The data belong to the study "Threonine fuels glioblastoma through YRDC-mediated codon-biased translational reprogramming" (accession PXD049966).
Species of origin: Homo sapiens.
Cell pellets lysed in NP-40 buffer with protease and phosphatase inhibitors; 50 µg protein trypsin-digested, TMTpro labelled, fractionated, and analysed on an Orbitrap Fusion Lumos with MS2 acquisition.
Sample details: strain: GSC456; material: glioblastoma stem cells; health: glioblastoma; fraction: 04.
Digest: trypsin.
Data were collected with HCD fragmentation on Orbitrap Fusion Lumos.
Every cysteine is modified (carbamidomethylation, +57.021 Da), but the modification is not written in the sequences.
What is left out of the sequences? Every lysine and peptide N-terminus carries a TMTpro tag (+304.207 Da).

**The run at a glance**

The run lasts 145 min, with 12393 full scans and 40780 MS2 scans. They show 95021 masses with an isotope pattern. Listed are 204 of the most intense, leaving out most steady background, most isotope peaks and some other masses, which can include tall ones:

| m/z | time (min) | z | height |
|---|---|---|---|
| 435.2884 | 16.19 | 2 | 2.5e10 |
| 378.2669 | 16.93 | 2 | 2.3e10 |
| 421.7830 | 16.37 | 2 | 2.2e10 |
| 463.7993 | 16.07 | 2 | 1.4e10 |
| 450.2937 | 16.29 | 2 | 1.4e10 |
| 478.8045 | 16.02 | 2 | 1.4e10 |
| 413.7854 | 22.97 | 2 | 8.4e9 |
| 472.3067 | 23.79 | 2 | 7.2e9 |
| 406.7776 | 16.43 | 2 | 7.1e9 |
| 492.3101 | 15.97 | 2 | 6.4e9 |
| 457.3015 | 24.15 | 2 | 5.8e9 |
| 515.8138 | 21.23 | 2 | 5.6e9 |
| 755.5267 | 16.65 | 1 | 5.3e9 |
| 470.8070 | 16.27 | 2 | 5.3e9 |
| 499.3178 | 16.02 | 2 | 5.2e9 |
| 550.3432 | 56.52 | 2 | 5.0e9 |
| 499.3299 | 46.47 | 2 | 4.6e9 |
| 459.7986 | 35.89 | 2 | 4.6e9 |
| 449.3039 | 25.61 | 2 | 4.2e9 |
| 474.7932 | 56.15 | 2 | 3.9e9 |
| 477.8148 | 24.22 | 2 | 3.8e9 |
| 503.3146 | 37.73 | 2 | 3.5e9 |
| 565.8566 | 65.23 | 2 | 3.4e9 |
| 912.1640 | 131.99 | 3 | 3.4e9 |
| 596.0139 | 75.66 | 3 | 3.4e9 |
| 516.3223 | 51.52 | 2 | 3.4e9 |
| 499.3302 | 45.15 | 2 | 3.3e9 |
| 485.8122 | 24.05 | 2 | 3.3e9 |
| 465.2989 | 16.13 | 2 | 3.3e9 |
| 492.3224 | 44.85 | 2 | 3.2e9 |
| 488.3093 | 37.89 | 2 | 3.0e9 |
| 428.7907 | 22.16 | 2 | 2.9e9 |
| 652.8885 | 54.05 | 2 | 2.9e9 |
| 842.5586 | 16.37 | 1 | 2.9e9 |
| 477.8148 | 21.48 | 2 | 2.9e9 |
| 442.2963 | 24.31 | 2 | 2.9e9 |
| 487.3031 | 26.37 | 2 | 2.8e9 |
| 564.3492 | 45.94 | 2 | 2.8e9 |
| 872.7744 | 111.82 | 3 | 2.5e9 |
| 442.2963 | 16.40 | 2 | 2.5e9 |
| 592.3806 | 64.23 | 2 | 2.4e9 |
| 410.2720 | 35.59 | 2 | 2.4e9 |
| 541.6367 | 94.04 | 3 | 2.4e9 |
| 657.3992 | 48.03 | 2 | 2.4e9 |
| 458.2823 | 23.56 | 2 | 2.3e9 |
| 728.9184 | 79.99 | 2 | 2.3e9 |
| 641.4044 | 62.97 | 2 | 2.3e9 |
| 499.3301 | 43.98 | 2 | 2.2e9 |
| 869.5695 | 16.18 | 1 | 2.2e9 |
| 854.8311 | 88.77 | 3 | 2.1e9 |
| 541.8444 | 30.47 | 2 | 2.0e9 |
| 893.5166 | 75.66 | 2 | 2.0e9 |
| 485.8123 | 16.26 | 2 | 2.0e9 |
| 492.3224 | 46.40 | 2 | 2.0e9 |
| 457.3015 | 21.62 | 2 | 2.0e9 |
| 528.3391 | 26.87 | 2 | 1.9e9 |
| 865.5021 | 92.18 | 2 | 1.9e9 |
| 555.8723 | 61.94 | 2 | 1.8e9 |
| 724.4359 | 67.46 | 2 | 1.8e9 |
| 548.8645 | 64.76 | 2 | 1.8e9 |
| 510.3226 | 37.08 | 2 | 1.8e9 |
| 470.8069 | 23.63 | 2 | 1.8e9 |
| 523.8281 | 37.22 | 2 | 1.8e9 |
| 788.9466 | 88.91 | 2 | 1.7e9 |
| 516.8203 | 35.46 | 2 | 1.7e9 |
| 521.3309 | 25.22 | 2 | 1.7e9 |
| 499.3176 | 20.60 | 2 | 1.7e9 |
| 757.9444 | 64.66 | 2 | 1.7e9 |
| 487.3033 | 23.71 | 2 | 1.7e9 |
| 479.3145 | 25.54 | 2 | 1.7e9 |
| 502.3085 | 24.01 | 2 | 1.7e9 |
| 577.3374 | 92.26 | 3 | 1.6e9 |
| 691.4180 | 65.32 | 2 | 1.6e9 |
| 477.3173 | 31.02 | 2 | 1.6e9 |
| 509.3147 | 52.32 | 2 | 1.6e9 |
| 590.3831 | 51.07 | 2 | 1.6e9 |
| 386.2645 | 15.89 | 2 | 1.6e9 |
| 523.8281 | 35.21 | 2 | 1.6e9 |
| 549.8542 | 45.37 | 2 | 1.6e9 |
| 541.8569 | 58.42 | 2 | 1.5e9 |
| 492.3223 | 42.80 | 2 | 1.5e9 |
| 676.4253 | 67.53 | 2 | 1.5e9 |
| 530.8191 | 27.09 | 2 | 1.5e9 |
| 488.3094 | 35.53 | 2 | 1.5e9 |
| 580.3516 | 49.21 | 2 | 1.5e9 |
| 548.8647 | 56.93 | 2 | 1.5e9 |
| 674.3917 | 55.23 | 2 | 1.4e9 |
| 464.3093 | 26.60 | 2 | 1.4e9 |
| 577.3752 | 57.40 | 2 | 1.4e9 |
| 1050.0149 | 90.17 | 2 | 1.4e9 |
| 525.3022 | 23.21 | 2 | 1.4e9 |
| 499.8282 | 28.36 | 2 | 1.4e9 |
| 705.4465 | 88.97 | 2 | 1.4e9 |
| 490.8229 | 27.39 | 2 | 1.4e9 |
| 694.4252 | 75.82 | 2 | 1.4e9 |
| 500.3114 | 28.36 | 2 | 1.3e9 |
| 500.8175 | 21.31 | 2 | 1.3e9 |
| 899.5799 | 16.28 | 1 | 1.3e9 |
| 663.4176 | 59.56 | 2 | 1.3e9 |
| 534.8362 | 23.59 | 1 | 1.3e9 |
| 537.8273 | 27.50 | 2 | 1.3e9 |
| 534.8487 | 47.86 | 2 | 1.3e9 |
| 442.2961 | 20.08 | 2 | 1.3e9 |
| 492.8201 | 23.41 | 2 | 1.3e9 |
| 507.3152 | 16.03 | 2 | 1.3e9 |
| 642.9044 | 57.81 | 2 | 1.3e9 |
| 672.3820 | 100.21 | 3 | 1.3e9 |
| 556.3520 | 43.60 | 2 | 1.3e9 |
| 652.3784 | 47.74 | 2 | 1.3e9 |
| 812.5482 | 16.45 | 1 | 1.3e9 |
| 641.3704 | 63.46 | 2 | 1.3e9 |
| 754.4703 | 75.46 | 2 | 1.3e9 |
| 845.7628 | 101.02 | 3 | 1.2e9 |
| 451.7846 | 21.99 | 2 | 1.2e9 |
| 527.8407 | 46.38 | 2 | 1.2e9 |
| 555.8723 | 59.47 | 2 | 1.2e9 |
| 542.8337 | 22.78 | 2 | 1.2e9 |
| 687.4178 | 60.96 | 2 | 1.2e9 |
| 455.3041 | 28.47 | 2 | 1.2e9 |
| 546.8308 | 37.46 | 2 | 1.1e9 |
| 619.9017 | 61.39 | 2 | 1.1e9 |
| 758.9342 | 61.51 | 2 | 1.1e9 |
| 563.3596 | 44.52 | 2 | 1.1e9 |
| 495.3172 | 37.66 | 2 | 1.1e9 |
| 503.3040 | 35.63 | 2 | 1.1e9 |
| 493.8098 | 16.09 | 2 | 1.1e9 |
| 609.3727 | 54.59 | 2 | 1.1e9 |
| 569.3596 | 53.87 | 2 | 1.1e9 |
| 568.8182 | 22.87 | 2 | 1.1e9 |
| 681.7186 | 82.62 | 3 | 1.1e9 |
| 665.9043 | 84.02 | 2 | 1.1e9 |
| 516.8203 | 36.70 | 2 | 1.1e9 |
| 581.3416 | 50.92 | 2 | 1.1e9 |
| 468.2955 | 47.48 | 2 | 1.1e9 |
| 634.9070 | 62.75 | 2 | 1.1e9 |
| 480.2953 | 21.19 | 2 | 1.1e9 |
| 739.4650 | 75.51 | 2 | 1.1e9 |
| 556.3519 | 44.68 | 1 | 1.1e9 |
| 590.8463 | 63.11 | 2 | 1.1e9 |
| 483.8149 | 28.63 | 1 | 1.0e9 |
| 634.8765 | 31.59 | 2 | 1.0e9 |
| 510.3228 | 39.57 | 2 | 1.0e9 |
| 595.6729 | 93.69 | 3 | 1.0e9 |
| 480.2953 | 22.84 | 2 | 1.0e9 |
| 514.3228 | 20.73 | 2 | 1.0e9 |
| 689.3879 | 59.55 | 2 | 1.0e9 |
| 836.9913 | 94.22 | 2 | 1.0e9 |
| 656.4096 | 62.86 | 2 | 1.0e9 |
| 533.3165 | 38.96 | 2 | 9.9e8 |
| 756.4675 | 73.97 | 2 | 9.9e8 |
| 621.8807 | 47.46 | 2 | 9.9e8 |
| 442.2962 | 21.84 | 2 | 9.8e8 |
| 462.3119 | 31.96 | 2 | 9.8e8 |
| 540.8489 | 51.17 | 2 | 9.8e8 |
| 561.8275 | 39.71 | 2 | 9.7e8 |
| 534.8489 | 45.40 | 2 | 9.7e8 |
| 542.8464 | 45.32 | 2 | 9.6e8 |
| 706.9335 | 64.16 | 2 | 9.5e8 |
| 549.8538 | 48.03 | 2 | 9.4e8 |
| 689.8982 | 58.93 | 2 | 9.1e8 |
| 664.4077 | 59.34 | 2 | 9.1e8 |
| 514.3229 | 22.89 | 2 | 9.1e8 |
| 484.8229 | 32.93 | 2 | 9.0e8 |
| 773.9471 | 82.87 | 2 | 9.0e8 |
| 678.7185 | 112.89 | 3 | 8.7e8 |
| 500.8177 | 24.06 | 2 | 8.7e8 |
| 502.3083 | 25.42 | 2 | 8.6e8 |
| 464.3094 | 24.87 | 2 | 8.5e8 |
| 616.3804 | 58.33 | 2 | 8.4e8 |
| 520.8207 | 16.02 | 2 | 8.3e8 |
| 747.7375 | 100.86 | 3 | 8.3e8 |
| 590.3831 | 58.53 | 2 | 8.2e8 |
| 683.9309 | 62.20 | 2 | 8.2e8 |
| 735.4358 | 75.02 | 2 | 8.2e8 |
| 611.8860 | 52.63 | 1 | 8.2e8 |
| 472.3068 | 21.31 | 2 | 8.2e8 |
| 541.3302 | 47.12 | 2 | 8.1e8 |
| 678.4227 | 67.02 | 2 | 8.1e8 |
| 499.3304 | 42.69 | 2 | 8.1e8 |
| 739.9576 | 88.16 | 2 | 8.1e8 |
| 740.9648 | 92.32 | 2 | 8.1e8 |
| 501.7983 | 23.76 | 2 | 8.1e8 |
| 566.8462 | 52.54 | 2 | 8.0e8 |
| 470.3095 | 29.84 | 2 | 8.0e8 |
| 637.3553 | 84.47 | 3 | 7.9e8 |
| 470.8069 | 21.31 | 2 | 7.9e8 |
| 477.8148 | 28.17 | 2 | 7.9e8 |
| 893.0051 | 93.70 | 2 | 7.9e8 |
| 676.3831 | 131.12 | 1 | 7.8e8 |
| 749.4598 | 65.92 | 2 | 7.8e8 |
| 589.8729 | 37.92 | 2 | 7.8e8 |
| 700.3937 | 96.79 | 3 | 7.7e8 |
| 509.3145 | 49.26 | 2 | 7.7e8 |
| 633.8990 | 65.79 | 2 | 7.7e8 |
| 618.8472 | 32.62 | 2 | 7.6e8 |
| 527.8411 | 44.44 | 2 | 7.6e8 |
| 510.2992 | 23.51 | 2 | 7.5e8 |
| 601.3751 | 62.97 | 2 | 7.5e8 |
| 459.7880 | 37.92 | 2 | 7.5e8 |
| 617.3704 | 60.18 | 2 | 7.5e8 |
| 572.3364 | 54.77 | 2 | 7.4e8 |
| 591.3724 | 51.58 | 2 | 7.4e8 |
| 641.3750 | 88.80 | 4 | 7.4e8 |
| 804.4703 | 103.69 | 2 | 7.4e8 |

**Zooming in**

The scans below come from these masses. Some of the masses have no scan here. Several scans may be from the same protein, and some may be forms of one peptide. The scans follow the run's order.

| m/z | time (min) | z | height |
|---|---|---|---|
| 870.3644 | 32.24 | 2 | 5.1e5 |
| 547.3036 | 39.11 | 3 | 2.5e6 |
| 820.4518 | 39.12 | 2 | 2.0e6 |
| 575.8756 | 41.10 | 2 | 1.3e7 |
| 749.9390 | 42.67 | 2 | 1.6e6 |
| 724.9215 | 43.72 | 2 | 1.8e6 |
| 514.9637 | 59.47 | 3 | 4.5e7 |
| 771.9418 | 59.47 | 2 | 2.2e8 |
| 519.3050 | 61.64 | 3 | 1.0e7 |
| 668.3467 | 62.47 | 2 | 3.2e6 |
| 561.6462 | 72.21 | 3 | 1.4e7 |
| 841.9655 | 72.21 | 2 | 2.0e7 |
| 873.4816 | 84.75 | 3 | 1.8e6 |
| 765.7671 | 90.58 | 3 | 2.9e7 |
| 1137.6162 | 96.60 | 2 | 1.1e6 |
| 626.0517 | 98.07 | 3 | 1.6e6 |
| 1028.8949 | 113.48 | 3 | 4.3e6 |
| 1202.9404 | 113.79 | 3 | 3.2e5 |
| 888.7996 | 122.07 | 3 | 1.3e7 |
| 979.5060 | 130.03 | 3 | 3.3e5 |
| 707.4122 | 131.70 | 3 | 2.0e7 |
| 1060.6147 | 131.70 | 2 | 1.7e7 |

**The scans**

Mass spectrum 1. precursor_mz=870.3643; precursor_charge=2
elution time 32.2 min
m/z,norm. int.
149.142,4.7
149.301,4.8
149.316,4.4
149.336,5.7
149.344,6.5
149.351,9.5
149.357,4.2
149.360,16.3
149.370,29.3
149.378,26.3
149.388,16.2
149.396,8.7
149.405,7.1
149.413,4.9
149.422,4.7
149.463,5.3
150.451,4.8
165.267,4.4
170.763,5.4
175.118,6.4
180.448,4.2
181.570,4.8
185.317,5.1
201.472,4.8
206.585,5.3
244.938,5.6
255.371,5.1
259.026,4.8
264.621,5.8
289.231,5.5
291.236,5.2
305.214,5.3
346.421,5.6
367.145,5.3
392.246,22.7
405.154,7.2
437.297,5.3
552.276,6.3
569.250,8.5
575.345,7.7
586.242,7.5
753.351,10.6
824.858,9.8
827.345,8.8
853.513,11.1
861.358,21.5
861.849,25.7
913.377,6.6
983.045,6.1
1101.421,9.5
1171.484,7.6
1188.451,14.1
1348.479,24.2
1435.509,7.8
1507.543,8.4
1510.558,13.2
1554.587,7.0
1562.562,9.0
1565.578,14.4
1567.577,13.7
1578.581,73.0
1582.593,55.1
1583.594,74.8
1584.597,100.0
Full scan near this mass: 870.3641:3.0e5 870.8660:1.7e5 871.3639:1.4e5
Possible identities: {"SCSNCGNSFCSR": "high"}
Source protein: Protrudin (ZFYVE27, Q5T4F4)
Matched peaks: 175.12 (y1+), 569.25 (y4+), 827.35 (y7+), 1101.42 (y9+), 1188.45 (y10+), 1348.48 (y11+), 392.25 (b1+), 552.28 (b2+), 753.35 (b4+), 913.38 (b5+), 1171.48 (b8+), 405.15 (y3-NH3+), 861.36 (precursor-H2O++), 861.85 (precursor-NH3++), 305.21 (whole tag)

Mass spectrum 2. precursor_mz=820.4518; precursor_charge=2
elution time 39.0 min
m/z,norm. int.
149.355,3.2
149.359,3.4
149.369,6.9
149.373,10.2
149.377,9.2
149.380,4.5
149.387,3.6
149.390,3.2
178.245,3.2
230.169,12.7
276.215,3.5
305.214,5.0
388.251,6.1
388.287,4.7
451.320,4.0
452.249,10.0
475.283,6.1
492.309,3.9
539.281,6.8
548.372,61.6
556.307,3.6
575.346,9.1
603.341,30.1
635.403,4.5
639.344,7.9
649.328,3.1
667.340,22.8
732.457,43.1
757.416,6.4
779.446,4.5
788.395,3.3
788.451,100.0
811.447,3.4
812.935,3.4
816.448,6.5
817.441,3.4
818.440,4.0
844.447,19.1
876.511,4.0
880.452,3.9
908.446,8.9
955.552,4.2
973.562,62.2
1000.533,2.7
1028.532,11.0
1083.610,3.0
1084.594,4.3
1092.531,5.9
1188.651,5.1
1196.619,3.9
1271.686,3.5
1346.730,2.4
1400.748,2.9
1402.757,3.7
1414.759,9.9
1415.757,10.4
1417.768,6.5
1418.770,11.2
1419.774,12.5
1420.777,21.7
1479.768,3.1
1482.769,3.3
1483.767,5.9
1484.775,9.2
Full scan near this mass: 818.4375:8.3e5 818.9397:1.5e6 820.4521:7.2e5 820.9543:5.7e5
Possible identities: {"M[Oxidation]SQPGSPSPK": "high"}
Source protein: Chromodomain-helicase-DNA-binding protein 4 (CHD4, Q14839)
Matched peaks: 451.32 (y1+), 548.37 (y2+), 635.40 (y3+), 732.46 (y4+), 876.51 (y6+), 973.56 (y7+), 1188.65 (y9+), 452.25 (b1+), 539.28 (b2+), 667.34 (b3+), 908.45 (b6+), 1092.53 (b8+), 955.55 (y7-H2O+), 1083.61 (y8-H2O+), 1084.59 (y8-NH3+), 475.28 (b2-CH4SO+), 603.34 (b3-CH4SO+), 649.33 (b3-H2O+), 757.42 (b5-CH4SO+), 844.45 (b6-CH4SO+), 1028.53 (b8-CH4SO+), 639.34 (a3+), 880.45 (a6+), 788.45 (precursor-CH4SO++), 811.45 (precursor-H2O++), 305.21 (whole tag)

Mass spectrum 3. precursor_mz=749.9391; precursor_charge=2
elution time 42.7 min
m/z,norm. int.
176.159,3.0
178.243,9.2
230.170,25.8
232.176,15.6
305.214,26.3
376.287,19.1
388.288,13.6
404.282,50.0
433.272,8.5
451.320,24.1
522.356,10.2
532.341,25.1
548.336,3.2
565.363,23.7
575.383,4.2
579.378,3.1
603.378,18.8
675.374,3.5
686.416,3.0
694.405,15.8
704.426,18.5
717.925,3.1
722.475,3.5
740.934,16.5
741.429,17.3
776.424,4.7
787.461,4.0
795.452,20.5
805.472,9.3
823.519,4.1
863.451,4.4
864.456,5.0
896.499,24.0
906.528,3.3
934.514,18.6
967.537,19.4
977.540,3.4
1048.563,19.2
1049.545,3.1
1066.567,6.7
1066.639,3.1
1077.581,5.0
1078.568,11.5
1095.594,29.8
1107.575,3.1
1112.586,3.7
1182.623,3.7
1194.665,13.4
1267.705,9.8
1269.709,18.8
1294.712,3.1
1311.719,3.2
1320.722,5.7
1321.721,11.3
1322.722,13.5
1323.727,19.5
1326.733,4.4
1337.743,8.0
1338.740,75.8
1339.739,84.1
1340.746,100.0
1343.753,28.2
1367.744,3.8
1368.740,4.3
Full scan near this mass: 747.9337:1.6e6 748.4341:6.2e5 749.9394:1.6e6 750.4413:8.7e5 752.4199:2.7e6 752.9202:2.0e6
Possible identities: {"VQATTENK": "high"}
Source protein: Delta(3,5)-Delta(2,4)-dienoyl-CoA isomerase, mitochondrial (ECH1, Q13011)
Matched peaks: 451.32 (y1+), 565.36 (y2+), 694.41 (y3+), 795.45 (y4+), 896.50 (y5+), 967.54 (y6+), 1095.59 (y7+), 404.28 (b1+), 532.34 (b2+), 603.38 (b3+), 704.43 (b4+), 805.47 (b5+), 934.51 (b6+), 1048.56 (b7+), 548.34 (y2-NH3+), 1077.58 (y7-H2O+), 1078.57 (y7-NH3+), 686.42 (b4-H2O+), 787.46 (b5-H2O+), 376.29 (a1+), 575.38 (a3+), 740.93 (precursor-H2O++), 741.43 (precursor-NH3++), 305.21 (whole tag)

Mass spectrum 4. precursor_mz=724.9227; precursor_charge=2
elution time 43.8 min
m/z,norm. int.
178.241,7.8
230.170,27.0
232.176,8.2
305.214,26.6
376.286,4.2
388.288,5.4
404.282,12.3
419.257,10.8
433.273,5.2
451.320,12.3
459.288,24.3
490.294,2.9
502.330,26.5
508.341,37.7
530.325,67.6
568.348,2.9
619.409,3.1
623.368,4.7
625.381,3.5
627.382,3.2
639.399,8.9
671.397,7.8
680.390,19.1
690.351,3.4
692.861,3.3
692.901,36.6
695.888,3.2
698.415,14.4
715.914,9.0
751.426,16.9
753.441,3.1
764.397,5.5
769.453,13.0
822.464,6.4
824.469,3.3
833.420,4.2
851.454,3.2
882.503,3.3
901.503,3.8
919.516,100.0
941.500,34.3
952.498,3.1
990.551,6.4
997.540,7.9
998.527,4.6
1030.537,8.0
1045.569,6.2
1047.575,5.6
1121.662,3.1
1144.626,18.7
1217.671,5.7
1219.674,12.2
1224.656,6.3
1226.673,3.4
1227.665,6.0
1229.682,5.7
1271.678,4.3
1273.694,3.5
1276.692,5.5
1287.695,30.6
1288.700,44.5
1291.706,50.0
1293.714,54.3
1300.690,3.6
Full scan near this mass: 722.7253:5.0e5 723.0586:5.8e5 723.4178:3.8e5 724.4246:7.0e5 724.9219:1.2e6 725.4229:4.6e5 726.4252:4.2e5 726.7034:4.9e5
Possible identities: {"PGAPAAGDGK": "high"}
Source protein: Heterogeneous nuclear ribonucleoprotein U (HNRNPU, Q00839)
Matched peaks: 451.32 (y1+), 508.34 (y2+), 623.37 (y3+), 680.39 (y4+), 751.43 (y5+), 822.46 (y6+), 919.52 (y7+), 990.55 (y8+), 1047.58 (y9+), 459.29 (b2+), 530.33 (b3+), 627.38 (b4+), 698.42 (b5+), 769.45 (b6+), 941.50 (b8+), 998.53 (b9+), 901.50 (y7-H2O+), 502.33 (a3+), 715.91 (precursor-H2O++), 305.21 (whole tag)

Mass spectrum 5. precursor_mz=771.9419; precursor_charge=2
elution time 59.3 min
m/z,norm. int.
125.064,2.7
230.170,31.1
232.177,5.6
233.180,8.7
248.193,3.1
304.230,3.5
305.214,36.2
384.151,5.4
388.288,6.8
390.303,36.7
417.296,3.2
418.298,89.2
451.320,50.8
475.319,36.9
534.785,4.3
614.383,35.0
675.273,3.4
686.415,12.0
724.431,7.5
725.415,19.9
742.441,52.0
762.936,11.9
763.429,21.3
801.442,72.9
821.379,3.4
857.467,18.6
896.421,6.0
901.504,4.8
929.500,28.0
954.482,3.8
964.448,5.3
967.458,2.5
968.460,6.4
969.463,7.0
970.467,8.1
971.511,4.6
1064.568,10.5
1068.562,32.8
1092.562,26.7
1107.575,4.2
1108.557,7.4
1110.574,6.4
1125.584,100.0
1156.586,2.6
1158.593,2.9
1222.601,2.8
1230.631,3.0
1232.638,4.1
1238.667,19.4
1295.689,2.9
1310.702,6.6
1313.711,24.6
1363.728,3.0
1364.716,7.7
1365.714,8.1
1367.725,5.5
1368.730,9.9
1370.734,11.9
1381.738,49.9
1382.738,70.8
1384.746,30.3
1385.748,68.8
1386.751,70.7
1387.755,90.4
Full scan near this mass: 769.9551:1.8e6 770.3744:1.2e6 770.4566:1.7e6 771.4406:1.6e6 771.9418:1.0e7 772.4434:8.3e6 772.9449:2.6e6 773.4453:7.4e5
Possible identities: {"LGPNDQYK": "high"}
Source protein: Cytochrome c oxidase subunit NDUFA4 (NDUFA4, O00483)
Matched peaks: 451.32 (y1+), 614.38 (y2+), 742.44 (y3+), 857.47 (y4+), 971.51 (y5+), 1068.56 (y6+), 534.79 (y6++), 1125.58 (y7+), 418.30 (b1+), 475.32 (b2+), 686.42 (b4+), 801.44 (b5+), 929.50 (b6+), 1092.56 (b7+), 724.43 (y3-H2O+), 725.42 (y3-NH3+), 954.48 (y5-NH3+), 1107.58 (y7-H2O+), 1108.56 (y7-NH3+), 390.30 (a1+), 901.50 (a6+), 1064.57 (a7+), 762.94 (precursor-H2O++), 763.43 (precursor-NH3++), 384.15 (int(GPND)), 305.21 (whole tag)

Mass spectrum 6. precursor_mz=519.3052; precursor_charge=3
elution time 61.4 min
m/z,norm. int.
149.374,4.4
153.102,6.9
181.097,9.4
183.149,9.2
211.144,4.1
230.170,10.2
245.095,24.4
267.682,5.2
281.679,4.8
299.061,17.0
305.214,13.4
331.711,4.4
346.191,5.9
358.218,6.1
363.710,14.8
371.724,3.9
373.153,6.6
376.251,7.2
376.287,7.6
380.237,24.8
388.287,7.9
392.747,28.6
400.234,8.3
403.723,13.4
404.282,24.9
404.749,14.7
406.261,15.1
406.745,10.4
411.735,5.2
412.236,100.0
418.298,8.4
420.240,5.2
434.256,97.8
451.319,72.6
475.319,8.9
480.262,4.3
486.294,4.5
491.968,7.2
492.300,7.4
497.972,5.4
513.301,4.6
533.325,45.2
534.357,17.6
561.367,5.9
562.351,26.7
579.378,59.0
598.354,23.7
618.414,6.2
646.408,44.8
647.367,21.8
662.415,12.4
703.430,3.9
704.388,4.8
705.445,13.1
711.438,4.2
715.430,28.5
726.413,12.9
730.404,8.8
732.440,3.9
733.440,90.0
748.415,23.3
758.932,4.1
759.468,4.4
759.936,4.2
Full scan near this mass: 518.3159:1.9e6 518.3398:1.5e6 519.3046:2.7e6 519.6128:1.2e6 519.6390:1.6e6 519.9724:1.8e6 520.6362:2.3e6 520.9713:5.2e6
Possible identities: {"VELSPM[Oxidation]QK": "high"}
Source protein: Chromodomain-helicase-DNA-binding protein 4 (CHD4, Q14839) (or a close relative)
Matched peaks: 451.32 (y1+), 579.38 (y2+), 726.41 (y3+), 363.71 (y3++), 412.24 (y4++), 404.28 (b1+), 533.33 (b2+), 646.41 (b3+), 733.44 (b4+), 561.37 (y2-H2O+), 562.35 (y2-NH3+), 281.68 (y2-NH3++), 662.42 (y3-CH4SO+), 331.71 (y3-CH4SO++), 759.47 (y4-CH4SO+), 380.24 (y4-CH4SO++), 403.72 (y4-NH3++), 715.43 (b4-H2O+), 376.29 (a1+), 618.41 (a3+), 705.45 (a4+), 497.97 (precursor-CH4SO+++), 513.30 (precursor-H2O+++), 245.10 (int(PM[Oxidation])), 373.15 (int(PM[Oxidation]Q)), 305.21 (whole tag)

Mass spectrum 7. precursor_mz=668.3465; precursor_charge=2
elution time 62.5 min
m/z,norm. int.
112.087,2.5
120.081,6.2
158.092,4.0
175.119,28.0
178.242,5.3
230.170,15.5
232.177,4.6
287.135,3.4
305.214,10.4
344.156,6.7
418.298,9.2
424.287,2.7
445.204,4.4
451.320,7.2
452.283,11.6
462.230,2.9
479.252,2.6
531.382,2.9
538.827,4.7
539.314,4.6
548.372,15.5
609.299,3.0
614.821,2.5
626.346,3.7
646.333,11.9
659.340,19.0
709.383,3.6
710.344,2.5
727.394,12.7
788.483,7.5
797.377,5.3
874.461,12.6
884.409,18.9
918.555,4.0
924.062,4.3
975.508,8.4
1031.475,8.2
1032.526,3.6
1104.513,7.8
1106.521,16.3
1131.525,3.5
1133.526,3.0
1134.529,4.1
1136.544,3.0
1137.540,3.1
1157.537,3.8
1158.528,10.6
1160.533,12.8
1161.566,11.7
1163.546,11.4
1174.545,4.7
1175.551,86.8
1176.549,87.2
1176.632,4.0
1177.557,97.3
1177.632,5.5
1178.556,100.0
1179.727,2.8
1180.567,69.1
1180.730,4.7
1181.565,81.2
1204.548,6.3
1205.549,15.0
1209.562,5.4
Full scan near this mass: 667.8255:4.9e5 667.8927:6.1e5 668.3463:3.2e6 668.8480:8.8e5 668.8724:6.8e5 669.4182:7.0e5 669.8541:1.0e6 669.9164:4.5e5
Possible identities: {"FSSTFTGER": "high"}
Source protein: Corrinoid adenosyltransferase MMAB (MMAB, Q96EY8)
Matched peaks: 175.12 (y1+), 462.23 (y4+), 609.30 (y5+), 710.34 (y6+), 797.38 (y7+), 884.41 (y8+), 452.28 (b1+), 539.31 (b2+), 626.35 (b3+), 727.39 (b4+), 874.46 (b5+), 975.51 (b6+), 1032.53 (b7+), 1161.57 (b8+), 158.09 (y1-NH3+), 287.14 (y2-NH3+), 344.16 (y3-NH3+), 445.20 (y4-NH3+), 709.38 (b4-H2O+), 424.29 (a1+), 659.34 (precursor-H2O++), 112.09 (Imm-R-NH3), 120.08 (Imm-F), 305.21 (whole tag)

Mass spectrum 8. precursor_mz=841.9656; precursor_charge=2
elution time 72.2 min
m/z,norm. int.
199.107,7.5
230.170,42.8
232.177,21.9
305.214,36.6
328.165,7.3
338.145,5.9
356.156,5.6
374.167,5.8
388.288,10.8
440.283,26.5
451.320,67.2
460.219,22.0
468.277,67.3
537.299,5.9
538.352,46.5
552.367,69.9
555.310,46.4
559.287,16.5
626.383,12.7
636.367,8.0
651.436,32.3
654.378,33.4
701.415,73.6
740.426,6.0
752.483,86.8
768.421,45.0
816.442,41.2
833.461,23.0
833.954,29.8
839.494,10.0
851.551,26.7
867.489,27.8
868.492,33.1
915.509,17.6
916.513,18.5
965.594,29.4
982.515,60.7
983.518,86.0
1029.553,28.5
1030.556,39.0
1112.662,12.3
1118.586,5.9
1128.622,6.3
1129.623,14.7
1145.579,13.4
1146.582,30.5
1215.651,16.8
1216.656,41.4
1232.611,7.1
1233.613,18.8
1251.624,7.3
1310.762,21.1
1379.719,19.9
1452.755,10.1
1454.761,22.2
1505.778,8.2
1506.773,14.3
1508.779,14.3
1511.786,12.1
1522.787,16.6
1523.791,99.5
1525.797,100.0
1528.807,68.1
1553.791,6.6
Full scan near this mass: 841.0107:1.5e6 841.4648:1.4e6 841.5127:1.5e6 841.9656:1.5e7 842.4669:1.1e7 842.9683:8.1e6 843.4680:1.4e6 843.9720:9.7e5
Possible identities: {"YSVNVDYSK": "high"}
Source protein: Cytochrome c oxidase subunit NDUFA4 (NDUFA4, O00483)
Matched peaks: 451.32 (y1+), 538.35 (y2+), 701.42 (y3+), 816.44 (y4+), 915.51 (y5+), 1029.55 (y6+), 1128.62 (y7+), 1215.65 (y8+), 468.28 (b1+), 555.31 (b2+), 654.38 (b3+), 768.42 (b4+), 867.49 (b5+), 982.52 (b6+), 1145.58 (b7+), 1232.61 (b8+), 537.30 (b2-H2O+), 636.37 (b3-H2O+), 440.28 (a1+), 626.38 (a3+), 740.43 (a4+), 839.49 (a5+), 305.21 (whole tag), 916.51 (y5+ isotope)

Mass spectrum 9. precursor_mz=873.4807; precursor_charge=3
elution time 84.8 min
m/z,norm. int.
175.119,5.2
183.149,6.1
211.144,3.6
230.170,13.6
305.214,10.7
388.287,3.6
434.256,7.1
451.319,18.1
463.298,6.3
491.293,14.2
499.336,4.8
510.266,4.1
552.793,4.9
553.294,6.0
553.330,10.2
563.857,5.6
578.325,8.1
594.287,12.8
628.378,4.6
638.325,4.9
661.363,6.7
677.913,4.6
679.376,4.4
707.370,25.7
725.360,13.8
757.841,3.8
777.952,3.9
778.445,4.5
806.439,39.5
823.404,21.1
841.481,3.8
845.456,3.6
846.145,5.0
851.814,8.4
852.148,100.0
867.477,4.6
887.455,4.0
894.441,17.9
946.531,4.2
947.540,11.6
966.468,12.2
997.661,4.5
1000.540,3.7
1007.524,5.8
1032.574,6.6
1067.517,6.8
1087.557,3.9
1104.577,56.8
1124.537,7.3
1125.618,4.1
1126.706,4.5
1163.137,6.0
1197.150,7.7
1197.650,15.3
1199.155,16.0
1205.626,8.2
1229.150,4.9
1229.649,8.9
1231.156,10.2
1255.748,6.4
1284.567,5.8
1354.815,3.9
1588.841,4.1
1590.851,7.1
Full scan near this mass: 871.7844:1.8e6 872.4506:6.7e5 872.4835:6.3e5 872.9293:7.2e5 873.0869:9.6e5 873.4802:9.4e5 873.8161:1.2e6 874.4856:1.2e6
Possible identities: {"WSM[Oxidation]PELAEVEENKK": "high"}
Source protein: Chromodomain-helicase-DNA-binding protein 4 (CHD4, Q14839)
Matched peaks: 451.32 (y1+), 997.66 (y3+), 499.34 (y3++), 1126.71 (y4+), 563.86 (y4++), 1255.75 (y5+), 628.38 (y5++), 1354.82 (y6+), 677.91 (y6++), 777.95 (y8++), 947.54 (y11++), 491.29 (b1+), 578.33 (b2+), 725.36 (b3+), 661.36 (b3-CH4SO+), 887.46 (b5-CH4SO+), 1000.54 (b6-CH4SO+), 463.30 (a1+), 852.15 (precursor-CH4SO+++), 867.48 (precursor-H2O+++), 305.21 (whole tag)
Likely co-fragmented peptide: ECLVCTGCQTPLAGQQFTSR (3+, m/z 873.09): 175.12 (y1+), 510.27 (y4+), 594.29 (b2+), 638.33 (y5+), 707.37 (b3+), 806.44 (b4+), 823.40 (y7+), 894.44 (y8+), 966.47 (b5+), 1007.52 (y9+), 1067.52 (b6+), 1104.58 (y10+), 1124.54 (b7+), 1205.63 (y11+), 1284.57 (b8+)

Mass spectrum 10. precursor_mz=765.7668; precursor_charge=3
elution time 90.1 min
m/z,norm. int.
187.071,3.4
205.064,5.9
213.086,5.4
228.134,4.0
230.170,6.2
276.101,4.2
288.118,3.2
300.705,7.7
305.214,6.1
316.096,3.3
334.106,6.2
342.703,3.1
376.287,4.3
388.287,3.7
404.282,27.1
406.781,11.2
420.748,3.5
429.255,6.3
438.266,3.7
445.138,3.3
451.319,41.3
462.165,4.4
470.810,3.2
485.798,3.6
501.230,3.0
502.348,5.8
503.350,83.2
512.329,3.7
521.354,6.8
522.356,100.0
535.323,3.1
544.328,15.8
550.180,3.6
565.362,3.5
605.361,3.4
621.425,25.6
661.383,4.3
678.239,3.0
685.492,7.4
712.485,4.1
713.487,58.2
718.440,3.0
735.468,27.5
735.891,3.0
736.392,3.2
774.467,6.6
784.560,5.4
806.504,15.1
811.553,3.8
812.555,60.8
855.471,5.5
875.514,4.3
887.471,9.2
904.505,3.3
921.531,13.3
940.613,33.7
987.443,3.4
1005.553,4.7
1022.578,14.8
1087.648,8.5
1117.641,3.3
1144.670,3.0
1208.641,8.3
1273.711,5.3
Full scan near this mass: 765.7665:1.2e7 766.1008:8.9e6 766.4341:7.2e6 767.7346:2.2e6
Possible identities: {"VVPLVQM[Oxidation]GETDANVAK": "high"}
Source protein: Corrinoid adenosyltransferase MMAB (MMAB, Q96EY8)
Matched peaks: 451.32 (y1+), 522.36 (y2+), 621.43 (y3+), 735.47 (y4+), 806.50 (y5+), 921.53 (y6+), 1022.58 (y7+), 1208.64 (y9+), 404.28 (b1+), 503.35 (b2+), 713.49 (b4+), 812.56 (b5+), 940.61 (b6+), 1087.65 (b7+), 1144.67 (b8+), 1273.71 (b9+), 718.44 (y4-NH3+), 904.51 (y6-NH3+), 1005.55 (y7-NH3+), 376.29 (a1+), 685.49 (a4+), 784.56 (a5+), 187.07 (int(GE)), 205.06 (int(M[Oxidation]G)), 228.13 (int(VQ)), 276.10 (int(QM[Oxidation])), 288.12 (int(GET)), 316.10 (int(M[Oxidation]GE-H2O)), 334.11 (int(M[Oxidation]GE)), 462.17 (int(QM[Oxidation]GE)), 305.21 (whole tag)

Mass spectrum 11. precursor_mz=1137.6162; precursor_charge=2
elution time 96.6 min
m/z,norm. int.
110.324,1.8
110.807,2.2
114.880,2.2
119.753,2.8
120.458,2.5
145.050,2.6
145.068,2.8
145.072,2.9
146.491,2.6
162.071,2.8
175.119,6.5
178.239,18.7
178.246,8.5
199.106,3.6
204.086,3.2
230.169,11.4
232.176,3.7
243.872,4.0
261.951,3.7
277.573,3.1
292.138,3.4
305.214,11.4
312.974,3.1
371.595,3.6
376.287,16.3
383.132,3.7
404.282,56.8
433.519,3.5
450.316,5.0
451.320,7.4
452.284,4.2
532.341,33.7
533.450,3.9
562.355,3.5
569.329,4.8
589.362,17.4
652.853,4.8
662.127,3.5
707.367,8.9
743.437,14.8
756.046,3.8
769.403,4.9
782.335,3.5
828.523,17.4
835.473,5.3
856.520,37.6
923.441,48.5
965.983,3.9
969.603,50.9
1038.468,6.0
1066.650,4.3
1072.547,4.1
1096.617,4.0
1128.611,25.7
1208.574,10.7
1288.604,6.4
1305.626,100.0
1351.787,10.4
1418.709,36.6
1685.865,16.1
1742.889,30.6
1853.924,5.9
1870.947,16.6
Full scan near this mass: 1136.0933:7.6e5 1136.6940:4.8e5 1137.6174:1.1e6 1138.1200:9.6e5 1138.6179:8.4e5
Possible identities: {"VQGPGILPGLDSESASSSIR": "high"}
Source protein: Proton-activated chloride channel (PACC1, Q9H813)
Matched peaks: 175.12 (y1+), 707.37 (y7+), 923.44 (y9+), 1038.47 (y10+), 1208.57 (y12+), 1305.63 (y13+), 1418.71 (y14+), 1685.87 (y17+), 1742.89 (y18+), 1870.95 (y19+), 404.28 (b1+), 532.34 (b2+), 589.36 (b3+), 743.44 (b5+), 856.52 (b6+), 969.60 (b7+), 1066.65 (b8+), 1351.79 (b11+), 1288.60 (y13-NH3+), 1853.92 (y19-NH3+), 376.29 (a1+), 828.52 (a6+), 1128.61 (precursor-H2O++), 305.21 (whole tag)

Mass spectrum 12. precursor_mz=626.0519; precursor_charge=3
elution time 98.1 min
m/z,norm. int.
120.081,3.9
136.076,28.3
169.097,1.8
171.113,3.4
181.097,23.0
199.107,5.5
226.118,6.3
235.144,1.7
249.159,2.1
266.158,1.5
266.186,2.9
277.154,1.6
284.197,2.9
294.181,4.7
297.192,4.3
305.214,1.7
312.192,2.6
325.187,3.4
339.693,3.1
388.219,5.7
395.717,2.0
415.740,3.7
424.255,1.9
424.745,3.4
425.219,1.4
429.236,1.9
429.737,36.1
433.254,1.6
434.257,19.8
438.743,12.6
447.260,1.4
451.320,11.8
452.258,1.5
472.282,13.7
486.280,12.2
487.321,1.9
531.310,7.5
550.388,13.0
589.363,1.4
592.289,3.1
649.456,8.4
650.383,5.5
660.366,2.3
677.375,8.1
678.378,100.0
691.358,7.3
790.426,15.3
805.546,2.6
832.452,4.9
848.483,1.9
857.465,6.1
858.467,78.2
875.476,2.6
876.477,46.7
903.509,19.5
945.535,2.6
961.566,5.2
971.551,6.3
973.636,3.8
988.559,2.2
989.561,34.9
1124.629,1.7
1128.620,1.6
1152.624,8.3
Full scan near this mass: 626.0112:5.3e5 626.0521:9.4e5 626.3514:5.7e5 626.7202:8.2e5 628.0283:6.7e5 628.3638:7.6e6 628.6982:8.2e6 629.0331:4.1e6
Possible identities: {"DGDVVLPAGVVVK": "fairly high"}
Source protein: Smad nuclear-interacting protein 1 (SNIP1, Q8TAD8)
Matched peaks: 451.32 (y1+), 550.39 (y2+), 649.46 (y3+), 805.55 (y5+), 973.64 (y7+), 487.32 (y7++), 592.29 (b3+), 691.36 (b4+), 790.43 (b5+), 903.51 (b6+), 1128.62 (b9+), 305.21 (whole tag)

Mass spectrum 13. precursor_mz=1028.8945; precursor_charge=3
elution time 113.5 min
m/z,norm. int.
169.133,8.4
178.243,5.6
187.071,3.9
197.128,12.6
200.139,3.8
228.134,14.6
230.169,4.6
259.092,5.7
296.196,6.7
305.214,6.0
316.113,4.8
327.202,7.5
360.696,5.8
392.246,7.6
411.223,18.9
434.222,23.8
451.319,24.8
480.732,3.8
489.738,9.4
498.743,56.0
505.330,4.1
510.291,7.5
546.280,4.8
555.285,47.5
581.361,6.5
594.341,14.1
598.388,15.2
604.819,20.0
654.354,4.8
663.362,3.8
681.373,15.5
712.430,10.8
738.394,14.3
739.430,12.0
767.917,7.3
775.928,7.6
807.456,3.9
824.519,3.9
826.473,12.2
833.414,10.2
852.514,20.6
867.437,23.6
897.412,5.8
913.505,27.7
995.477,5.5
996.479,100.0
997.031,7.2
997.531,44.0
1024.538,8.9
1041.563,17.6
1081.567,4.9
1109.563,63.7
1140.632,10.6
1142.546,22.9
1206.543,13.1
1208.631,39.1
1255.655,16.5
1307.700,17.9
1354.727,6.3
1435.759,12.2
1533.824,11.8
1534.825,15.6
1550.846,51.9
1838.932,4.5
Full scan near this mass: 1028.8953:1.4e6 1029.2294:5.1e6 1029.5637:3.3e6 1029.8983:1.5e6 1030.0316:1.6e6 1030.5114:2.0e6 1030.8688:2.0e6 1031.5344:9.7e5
Possible identities: {"STTSGEELVVQVPVVDVQSNNFK": "high"}
Source protein: Target of EGR1 protein 1 (TOE1, Q96GM8)
Matched peaks: 451.32 (y1+), 598.39 (y2+), 712.43 (y3+), 826.47 (y4+), 913.51 (y5+), 1041.56 (y6+), 1140.63 (y7+), 1255.66 (y8+), 1354.73 (y9+), 1550.85 (y11+), 775.93 (y11++), 392.25 (b1+), 594.34 (b3+), 681.37 (b4+), 738.39 (b5+), 867.44 (b6+), 996.48 (b7+), 1109.56 (b8+), 1208.63 (b9+), 1307.70 (b10+), 1435.76 (b11+), 1534.83 (b12+), 581.36 (y2-NH3+), 1024.54 (y6-NH3+), 1533.82 (y11-NH3+), 663.36 (b4-H2O+), 1081.57 (a8+), 169.13 (int(VP-CO)), 187.07 (int(GE)), 197.13 (int(VP)), 200.14 (int(VQ-CO)), 228.13 (int(VQ)), 259.09 (int(EE)), 296.20 (int(VPV)), 316.11 (int(GEE)), 327.20 (int(VVQ)), 411.22 (int(PVVD)), 510.29 (int(PVVDV)), 305.21 (whole tag)

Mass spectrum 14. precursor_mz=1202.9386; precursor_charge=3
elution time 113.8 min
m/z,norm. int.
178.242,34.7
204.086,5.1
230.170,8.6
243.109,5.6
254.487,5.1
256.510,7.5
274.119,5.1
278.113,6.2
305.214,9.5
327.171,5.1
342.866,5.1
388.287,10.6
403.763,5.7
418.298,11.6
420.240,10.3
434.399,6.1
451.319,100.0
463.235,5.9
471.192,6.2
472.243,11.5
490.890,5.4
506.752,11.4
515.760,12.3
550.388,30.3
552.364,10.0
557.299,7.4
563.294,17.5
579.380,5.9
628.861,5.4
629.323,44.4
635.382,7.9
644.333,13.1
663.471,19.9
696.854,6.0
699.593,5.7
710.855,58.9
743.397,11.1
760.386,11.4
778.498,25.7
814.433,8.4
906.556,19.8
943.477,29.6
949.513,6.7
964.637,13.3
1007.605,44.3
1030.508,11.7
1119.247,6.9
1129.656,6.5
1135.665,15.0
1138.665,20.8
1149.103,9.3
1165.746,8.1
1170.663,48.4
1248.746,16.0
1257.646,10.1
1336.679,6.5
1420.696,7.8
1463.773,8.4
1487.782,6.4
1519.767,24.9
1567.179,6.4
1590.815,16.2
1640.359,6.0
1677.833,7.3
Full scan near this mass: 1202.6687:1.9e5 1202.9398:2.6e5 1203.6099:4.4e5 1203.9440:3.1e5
Possible identities: {"DHSVAESLNYVASWNM[Oxidation]SM[Oxidation]LQTQDLVK": "high"}
Source protein: Delta(3,5)-Delta(2,4)-dienoyl-CoA isomerase, mitochondrial (ECH1, Q13011)
Matched peaks: 451.32 (y1+), 550.39 (y2+), 663.47 (y3+), 778.50 (y4+), 906.56 (y5+), 1007.61 (y6+), 1135.67 (y7+), 1248.75 (y8+), 420.24 (b1+), 557.30 (b2+), 644.33 (b3+), 743.40 (b4+), 814.43 (b5+), 943.48 (b6+), 472.24 (b6++), 1030.51 (b7+), 515.76 (b7++), 1257.65 (b9+), 629.32 (b9++), 1420.70 (b10+), 710.86 (b10++), 1519.77 (b11+), 760.39 (b11++), 1590.82 (b12+), 1677.83 (b13+), 463.24 (b6-H2O++), 506.75 (b7-H2O++), 563.29 (b8-H2O++), 274.12 (int(SW)), 278.11 (int(NY)), 305.21 (whole tag)

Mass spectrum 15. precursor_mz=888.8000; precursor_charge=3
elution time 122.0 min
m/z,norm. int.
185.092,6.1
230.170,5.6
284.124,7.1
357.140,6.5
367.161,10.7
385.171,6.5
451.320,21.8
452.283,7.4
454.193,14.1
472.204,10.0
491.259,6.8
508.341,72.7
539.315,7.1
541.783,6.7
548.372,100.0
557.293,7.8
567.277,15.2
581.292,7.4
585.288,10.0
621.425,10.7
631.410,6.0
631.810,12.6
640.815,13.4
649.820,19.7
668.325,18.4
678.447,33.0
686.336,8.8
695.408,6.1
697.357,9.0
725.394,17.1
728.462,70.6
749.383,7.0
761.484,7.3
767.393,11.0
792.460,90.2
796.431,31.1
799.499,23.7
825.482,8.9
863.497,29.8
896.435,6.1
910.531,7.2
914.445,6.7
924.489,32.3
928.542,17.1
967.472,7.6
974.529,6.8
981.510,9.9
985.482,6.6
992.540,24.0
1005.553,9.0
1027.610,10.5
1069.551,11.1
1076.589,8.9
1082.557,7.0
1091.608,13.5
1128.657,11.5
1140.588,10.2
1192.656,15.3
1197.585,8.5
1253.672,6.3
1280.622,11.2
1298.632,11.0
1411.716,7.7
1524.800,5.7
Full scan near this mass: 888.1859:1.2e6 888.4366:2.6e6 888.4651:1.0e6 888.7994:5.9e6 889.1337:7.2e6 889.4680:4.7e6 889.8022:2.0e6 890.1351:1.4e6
Possible identities: {"FSWAQGTDTILADEM[Oxidation]GLGK": "high"}
Source protein: Chromodomain-helicase-DNA-binding protein 4 (CHD4, Q14839) (or a close relative)
Matched peaks: 451.32 (y1+), 508.34 (y2+), 621.43 (y3+), 678.45 (y4+), 825.48 (y5+), 1069.55 (y7+), 1140.59 (y8+), 1253.67 (y9+), 452.28 (b1+), 539.32 (b2+), 725.39 (b3+), 796.43 (b4+), 924.49 (b5+), 981.51 (b6+), 1082.56 (b7+), 1197.59 (b8+), 1298.63 (b9+), 1411.72 (b10+), 1524.80 (b11+), 761.48 (y5-CH4SO+), 1005.55 (y7-CH4SO+), 1076.59 (y8-CH4SO+), 1280.62 (b9-H2O+)

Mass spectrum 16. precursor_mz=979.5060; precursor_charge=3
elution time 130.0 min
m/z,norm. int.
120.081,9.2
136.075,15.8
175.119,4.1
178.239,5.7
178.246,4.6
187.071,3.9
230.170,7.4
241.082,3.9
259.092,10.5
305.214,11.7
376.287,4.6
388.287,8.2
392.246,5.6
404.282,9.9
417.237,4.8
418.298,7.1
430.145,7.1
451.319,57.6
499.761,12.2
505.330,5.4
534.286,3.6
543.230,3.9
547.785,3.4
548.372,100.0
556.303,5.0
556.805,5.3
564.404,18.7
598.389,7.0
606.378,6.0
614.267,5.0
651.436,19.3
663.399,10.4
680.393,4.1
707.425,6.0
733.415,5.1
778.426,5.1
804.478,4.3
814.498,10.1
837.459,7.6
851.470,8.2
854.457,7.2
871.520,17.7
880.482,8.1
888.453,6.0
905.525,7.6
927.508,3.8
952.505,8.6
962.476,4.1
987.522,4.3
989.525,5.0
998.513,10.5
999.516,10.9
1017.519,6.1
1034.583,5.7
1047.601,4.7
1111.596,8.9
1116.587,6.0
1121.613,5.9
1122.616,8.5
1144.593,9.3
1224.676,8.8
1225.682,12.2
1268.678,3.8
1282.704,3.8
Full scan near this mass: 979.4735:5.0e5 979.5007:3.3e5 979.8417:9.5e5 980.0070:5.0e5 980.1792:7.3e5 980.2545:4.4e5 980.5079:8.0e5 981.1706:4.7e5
Possible identities: {"SLTTSGM[Oxidation]LLGEEEFSYGYSLK": "high"}
Source protein: Heterogeneous nuclear ribonucleoprotein U (HNRNPU, Q00839)
Matched peaks: 451.32 (y1+), 564.40 (y2+), 651.44 (y3+), 814.50 (y4+), 871.52 (y5+), 1034.58 (y6+), 1121.61 (y7+), 1268.68 (y8+), 392.25 (b1+), 505.33 (b2+), 606.38 (b3+), 707.43 (b4+), 851.47 (b6+), 998.51 (b7+), 1111.60 (b8+), 1224.68 (b9+), 1047.60 (b8-CH4SO+), 120.08 (Imm-F), 136.08 (Imm-Y), 305.21 (whole tag), 999.52 (b7+ isotope), 1225.68 (b9+ isotope)

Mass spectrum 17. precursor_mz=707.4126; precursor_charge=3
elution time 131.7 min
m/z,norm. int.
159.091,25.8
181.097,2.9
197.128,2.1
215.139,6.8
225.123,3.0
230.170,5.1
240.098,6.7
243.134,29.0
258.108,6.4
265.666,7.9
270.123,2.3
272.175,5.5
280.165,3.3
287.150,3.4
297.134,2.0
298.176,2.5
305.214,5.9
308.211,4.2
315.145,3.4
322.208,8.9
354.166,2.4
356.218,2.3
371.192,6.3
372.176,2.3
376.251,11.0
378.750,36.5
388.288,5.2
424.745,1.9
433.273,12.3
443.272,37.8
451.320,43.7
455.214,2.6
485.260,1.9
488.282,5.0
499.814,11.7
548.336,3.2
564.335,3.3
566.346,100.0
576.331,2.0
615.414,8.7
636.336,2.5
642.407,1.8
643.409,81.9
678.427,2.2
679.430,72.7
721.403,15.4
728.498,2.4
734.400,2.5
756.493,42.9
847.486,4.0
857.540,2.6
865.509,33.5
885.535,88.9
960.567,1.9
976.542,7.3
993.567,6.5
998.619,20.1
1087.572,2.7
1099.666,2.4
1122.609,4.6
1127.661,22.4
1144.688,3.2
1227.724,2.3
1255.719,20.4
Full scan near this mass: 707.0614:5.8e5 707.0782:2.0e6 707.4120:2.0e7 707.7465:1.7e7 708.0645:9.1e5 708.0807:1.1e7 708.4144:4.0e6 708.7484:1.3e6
Possible identities: {"AGPILELEQWIDK": "high"}
Source protein: Corrinoid adenosyltransferase MMAB (MMAB, Q96EY8)
Matched peaks: 451.32 (y1+), 566.35 (y2+), 679.43 (y3+), 865.51 (y4+), 993.57 (y5+), 1122.61 (y6+), 376.25 (b1+), 433.27 (b2+), 643.41 (b4+), 756.49 (b5+), 885.54 (b6+), 998.62 (b7+), 1127.66 (b8+), 1255.72 (b9+), 548.34 (y2-H2O+), 424.75 (y4-NH3++), 976.54 (y5-NH3+), 488.28 (y5-H2O++), 615.41 (a4+), 728.50 (a5+), 857.54 (a6+), 1099.67 (a8+), 1227.72 (a9+), 215.14 (int(LE-CO)), 225.12 (int(LE-H2O)), 240.10 (int(EQ-H2O)), 243.13 (int(LE)), 258.11 (int(EQ)), 287.15 (int(QW-CO)), 315.15 (int(QW)), 354.17 (int(ELE-H2O)), 356.22 (int(ILE)), 371.19 (int(LEQ)), 372.18 (int(ELE)), 485.26 (int(LELE)), 159.09 (Imm-W), 305.21 (whole tag)

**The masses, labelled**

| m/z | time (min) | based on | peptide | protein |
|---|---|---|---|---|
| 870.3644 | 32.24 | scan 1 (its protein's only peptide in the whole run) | SCSNCGNSFCSR | ZFYVE27 (rests on one peptide) |
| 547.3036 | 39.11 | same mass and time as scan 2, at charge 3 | M[Oxidation]SQPGSPSPK | CHD4 |
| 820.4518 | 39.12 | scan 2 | M[Oxidation]SQPGSPSPK | CHD4 |
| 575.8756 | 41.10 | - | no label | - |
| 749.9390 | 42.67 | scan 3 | VQATTENK | ECH1 |
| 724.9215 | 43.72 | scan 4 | PGAPAAGDGK | HNRNPU |
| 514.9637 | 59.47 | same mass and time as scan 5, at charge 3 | LGPNDQYK | NDUFA4 |
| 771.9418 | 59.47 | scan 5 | LGPNDQYK | NDUFA4 |
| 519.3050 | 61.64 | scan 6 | VELSPM[Oxidation]QK | CHD4 (or a close relative) |
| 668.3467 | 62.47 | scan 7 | FSSTFTGER | MMAB |
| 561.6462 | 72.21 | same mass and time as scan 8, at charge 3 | YSVNVDYSK | NDUFA4 |
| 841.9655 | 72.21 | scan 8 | YSVNVDYSK | NDUFA4 |
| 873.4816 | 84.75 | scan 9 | WSM[Oxidation]PELAEVEENKK | CHD4 |
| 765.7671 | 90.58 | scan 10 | VVPLVQM[Oxidation]GETDANVAK | MMAB |
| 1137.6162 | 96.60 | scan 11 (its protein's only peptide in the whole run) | VQGPGILPGLDSESASSSIR | PACC1 (rests on one peptide) |
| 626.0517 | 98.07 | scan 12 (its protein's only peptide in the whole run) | DGDVVLPAGVVVK | SNIP1 (rests on one peptide) |
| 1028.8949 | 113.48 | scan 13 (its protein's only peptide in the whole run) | STTSGEELVVQVPVVDVQSNNFK | TOE1 (rests on one peptide) |
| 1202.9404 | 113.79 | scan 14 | DHSVAESLNYVASWNM[Oxidation]SM[Oxidation]LQTQDLVK | ECH1 |
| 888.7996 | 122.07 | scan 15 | FSWAQGTDTILADEM[Oxidation]GLGK | CHD4 (or a close relative) |
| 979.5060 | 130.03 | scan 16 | SLTTSGM[Oxidation]LLGEEEFSYGYSLK | HNRNPU |
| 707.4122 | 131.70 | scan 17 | AGPILELEQWIDK | MMAB |
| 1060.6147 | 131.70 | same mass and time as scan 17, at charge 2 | AGPILELEQWIDK | MMAB |

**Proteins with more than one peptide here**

- Scans 2, 6, 9 and 15: 4 peptides of Chromodomain-helicase-DNA-binding protein 4 (CHD4, Q14839). These scans cover residues 739-757, 976-983 and 1516-1539 of its 1912 residues. 2 of the peptides could also come from a close relative.
- Scans 3 and 14: 2 peptides of Delta(3,5)-Delta(2,4)-dienoyl-CoA isomerase, mitochondrial (ECH1, Q13011). These scans cover residues 284-309 and 311-318 of its 328 residues.
- Scans 4 and 16: 2 peptides of Heterogeneous nuclear ribonucleoprotein U (HNRNPU, Q00839). These scans cover residues 225-234 and 364-384 of its 825 residues.
- Scans 5 and 8: 2 peptides of Cytochrome c oxidase subunit NDUFA4 (NDUFA4, O00483). These scans cover residues 56-63 and 65-73 of its 81 residues.
- Scans 7, 10 and 17: 3 peptides of Corrinoid adenosyltransferase MMAB (MMAB, Q96EY8). These scans cover residues 67-75, 147-159 and 196-211 of its 250 residues.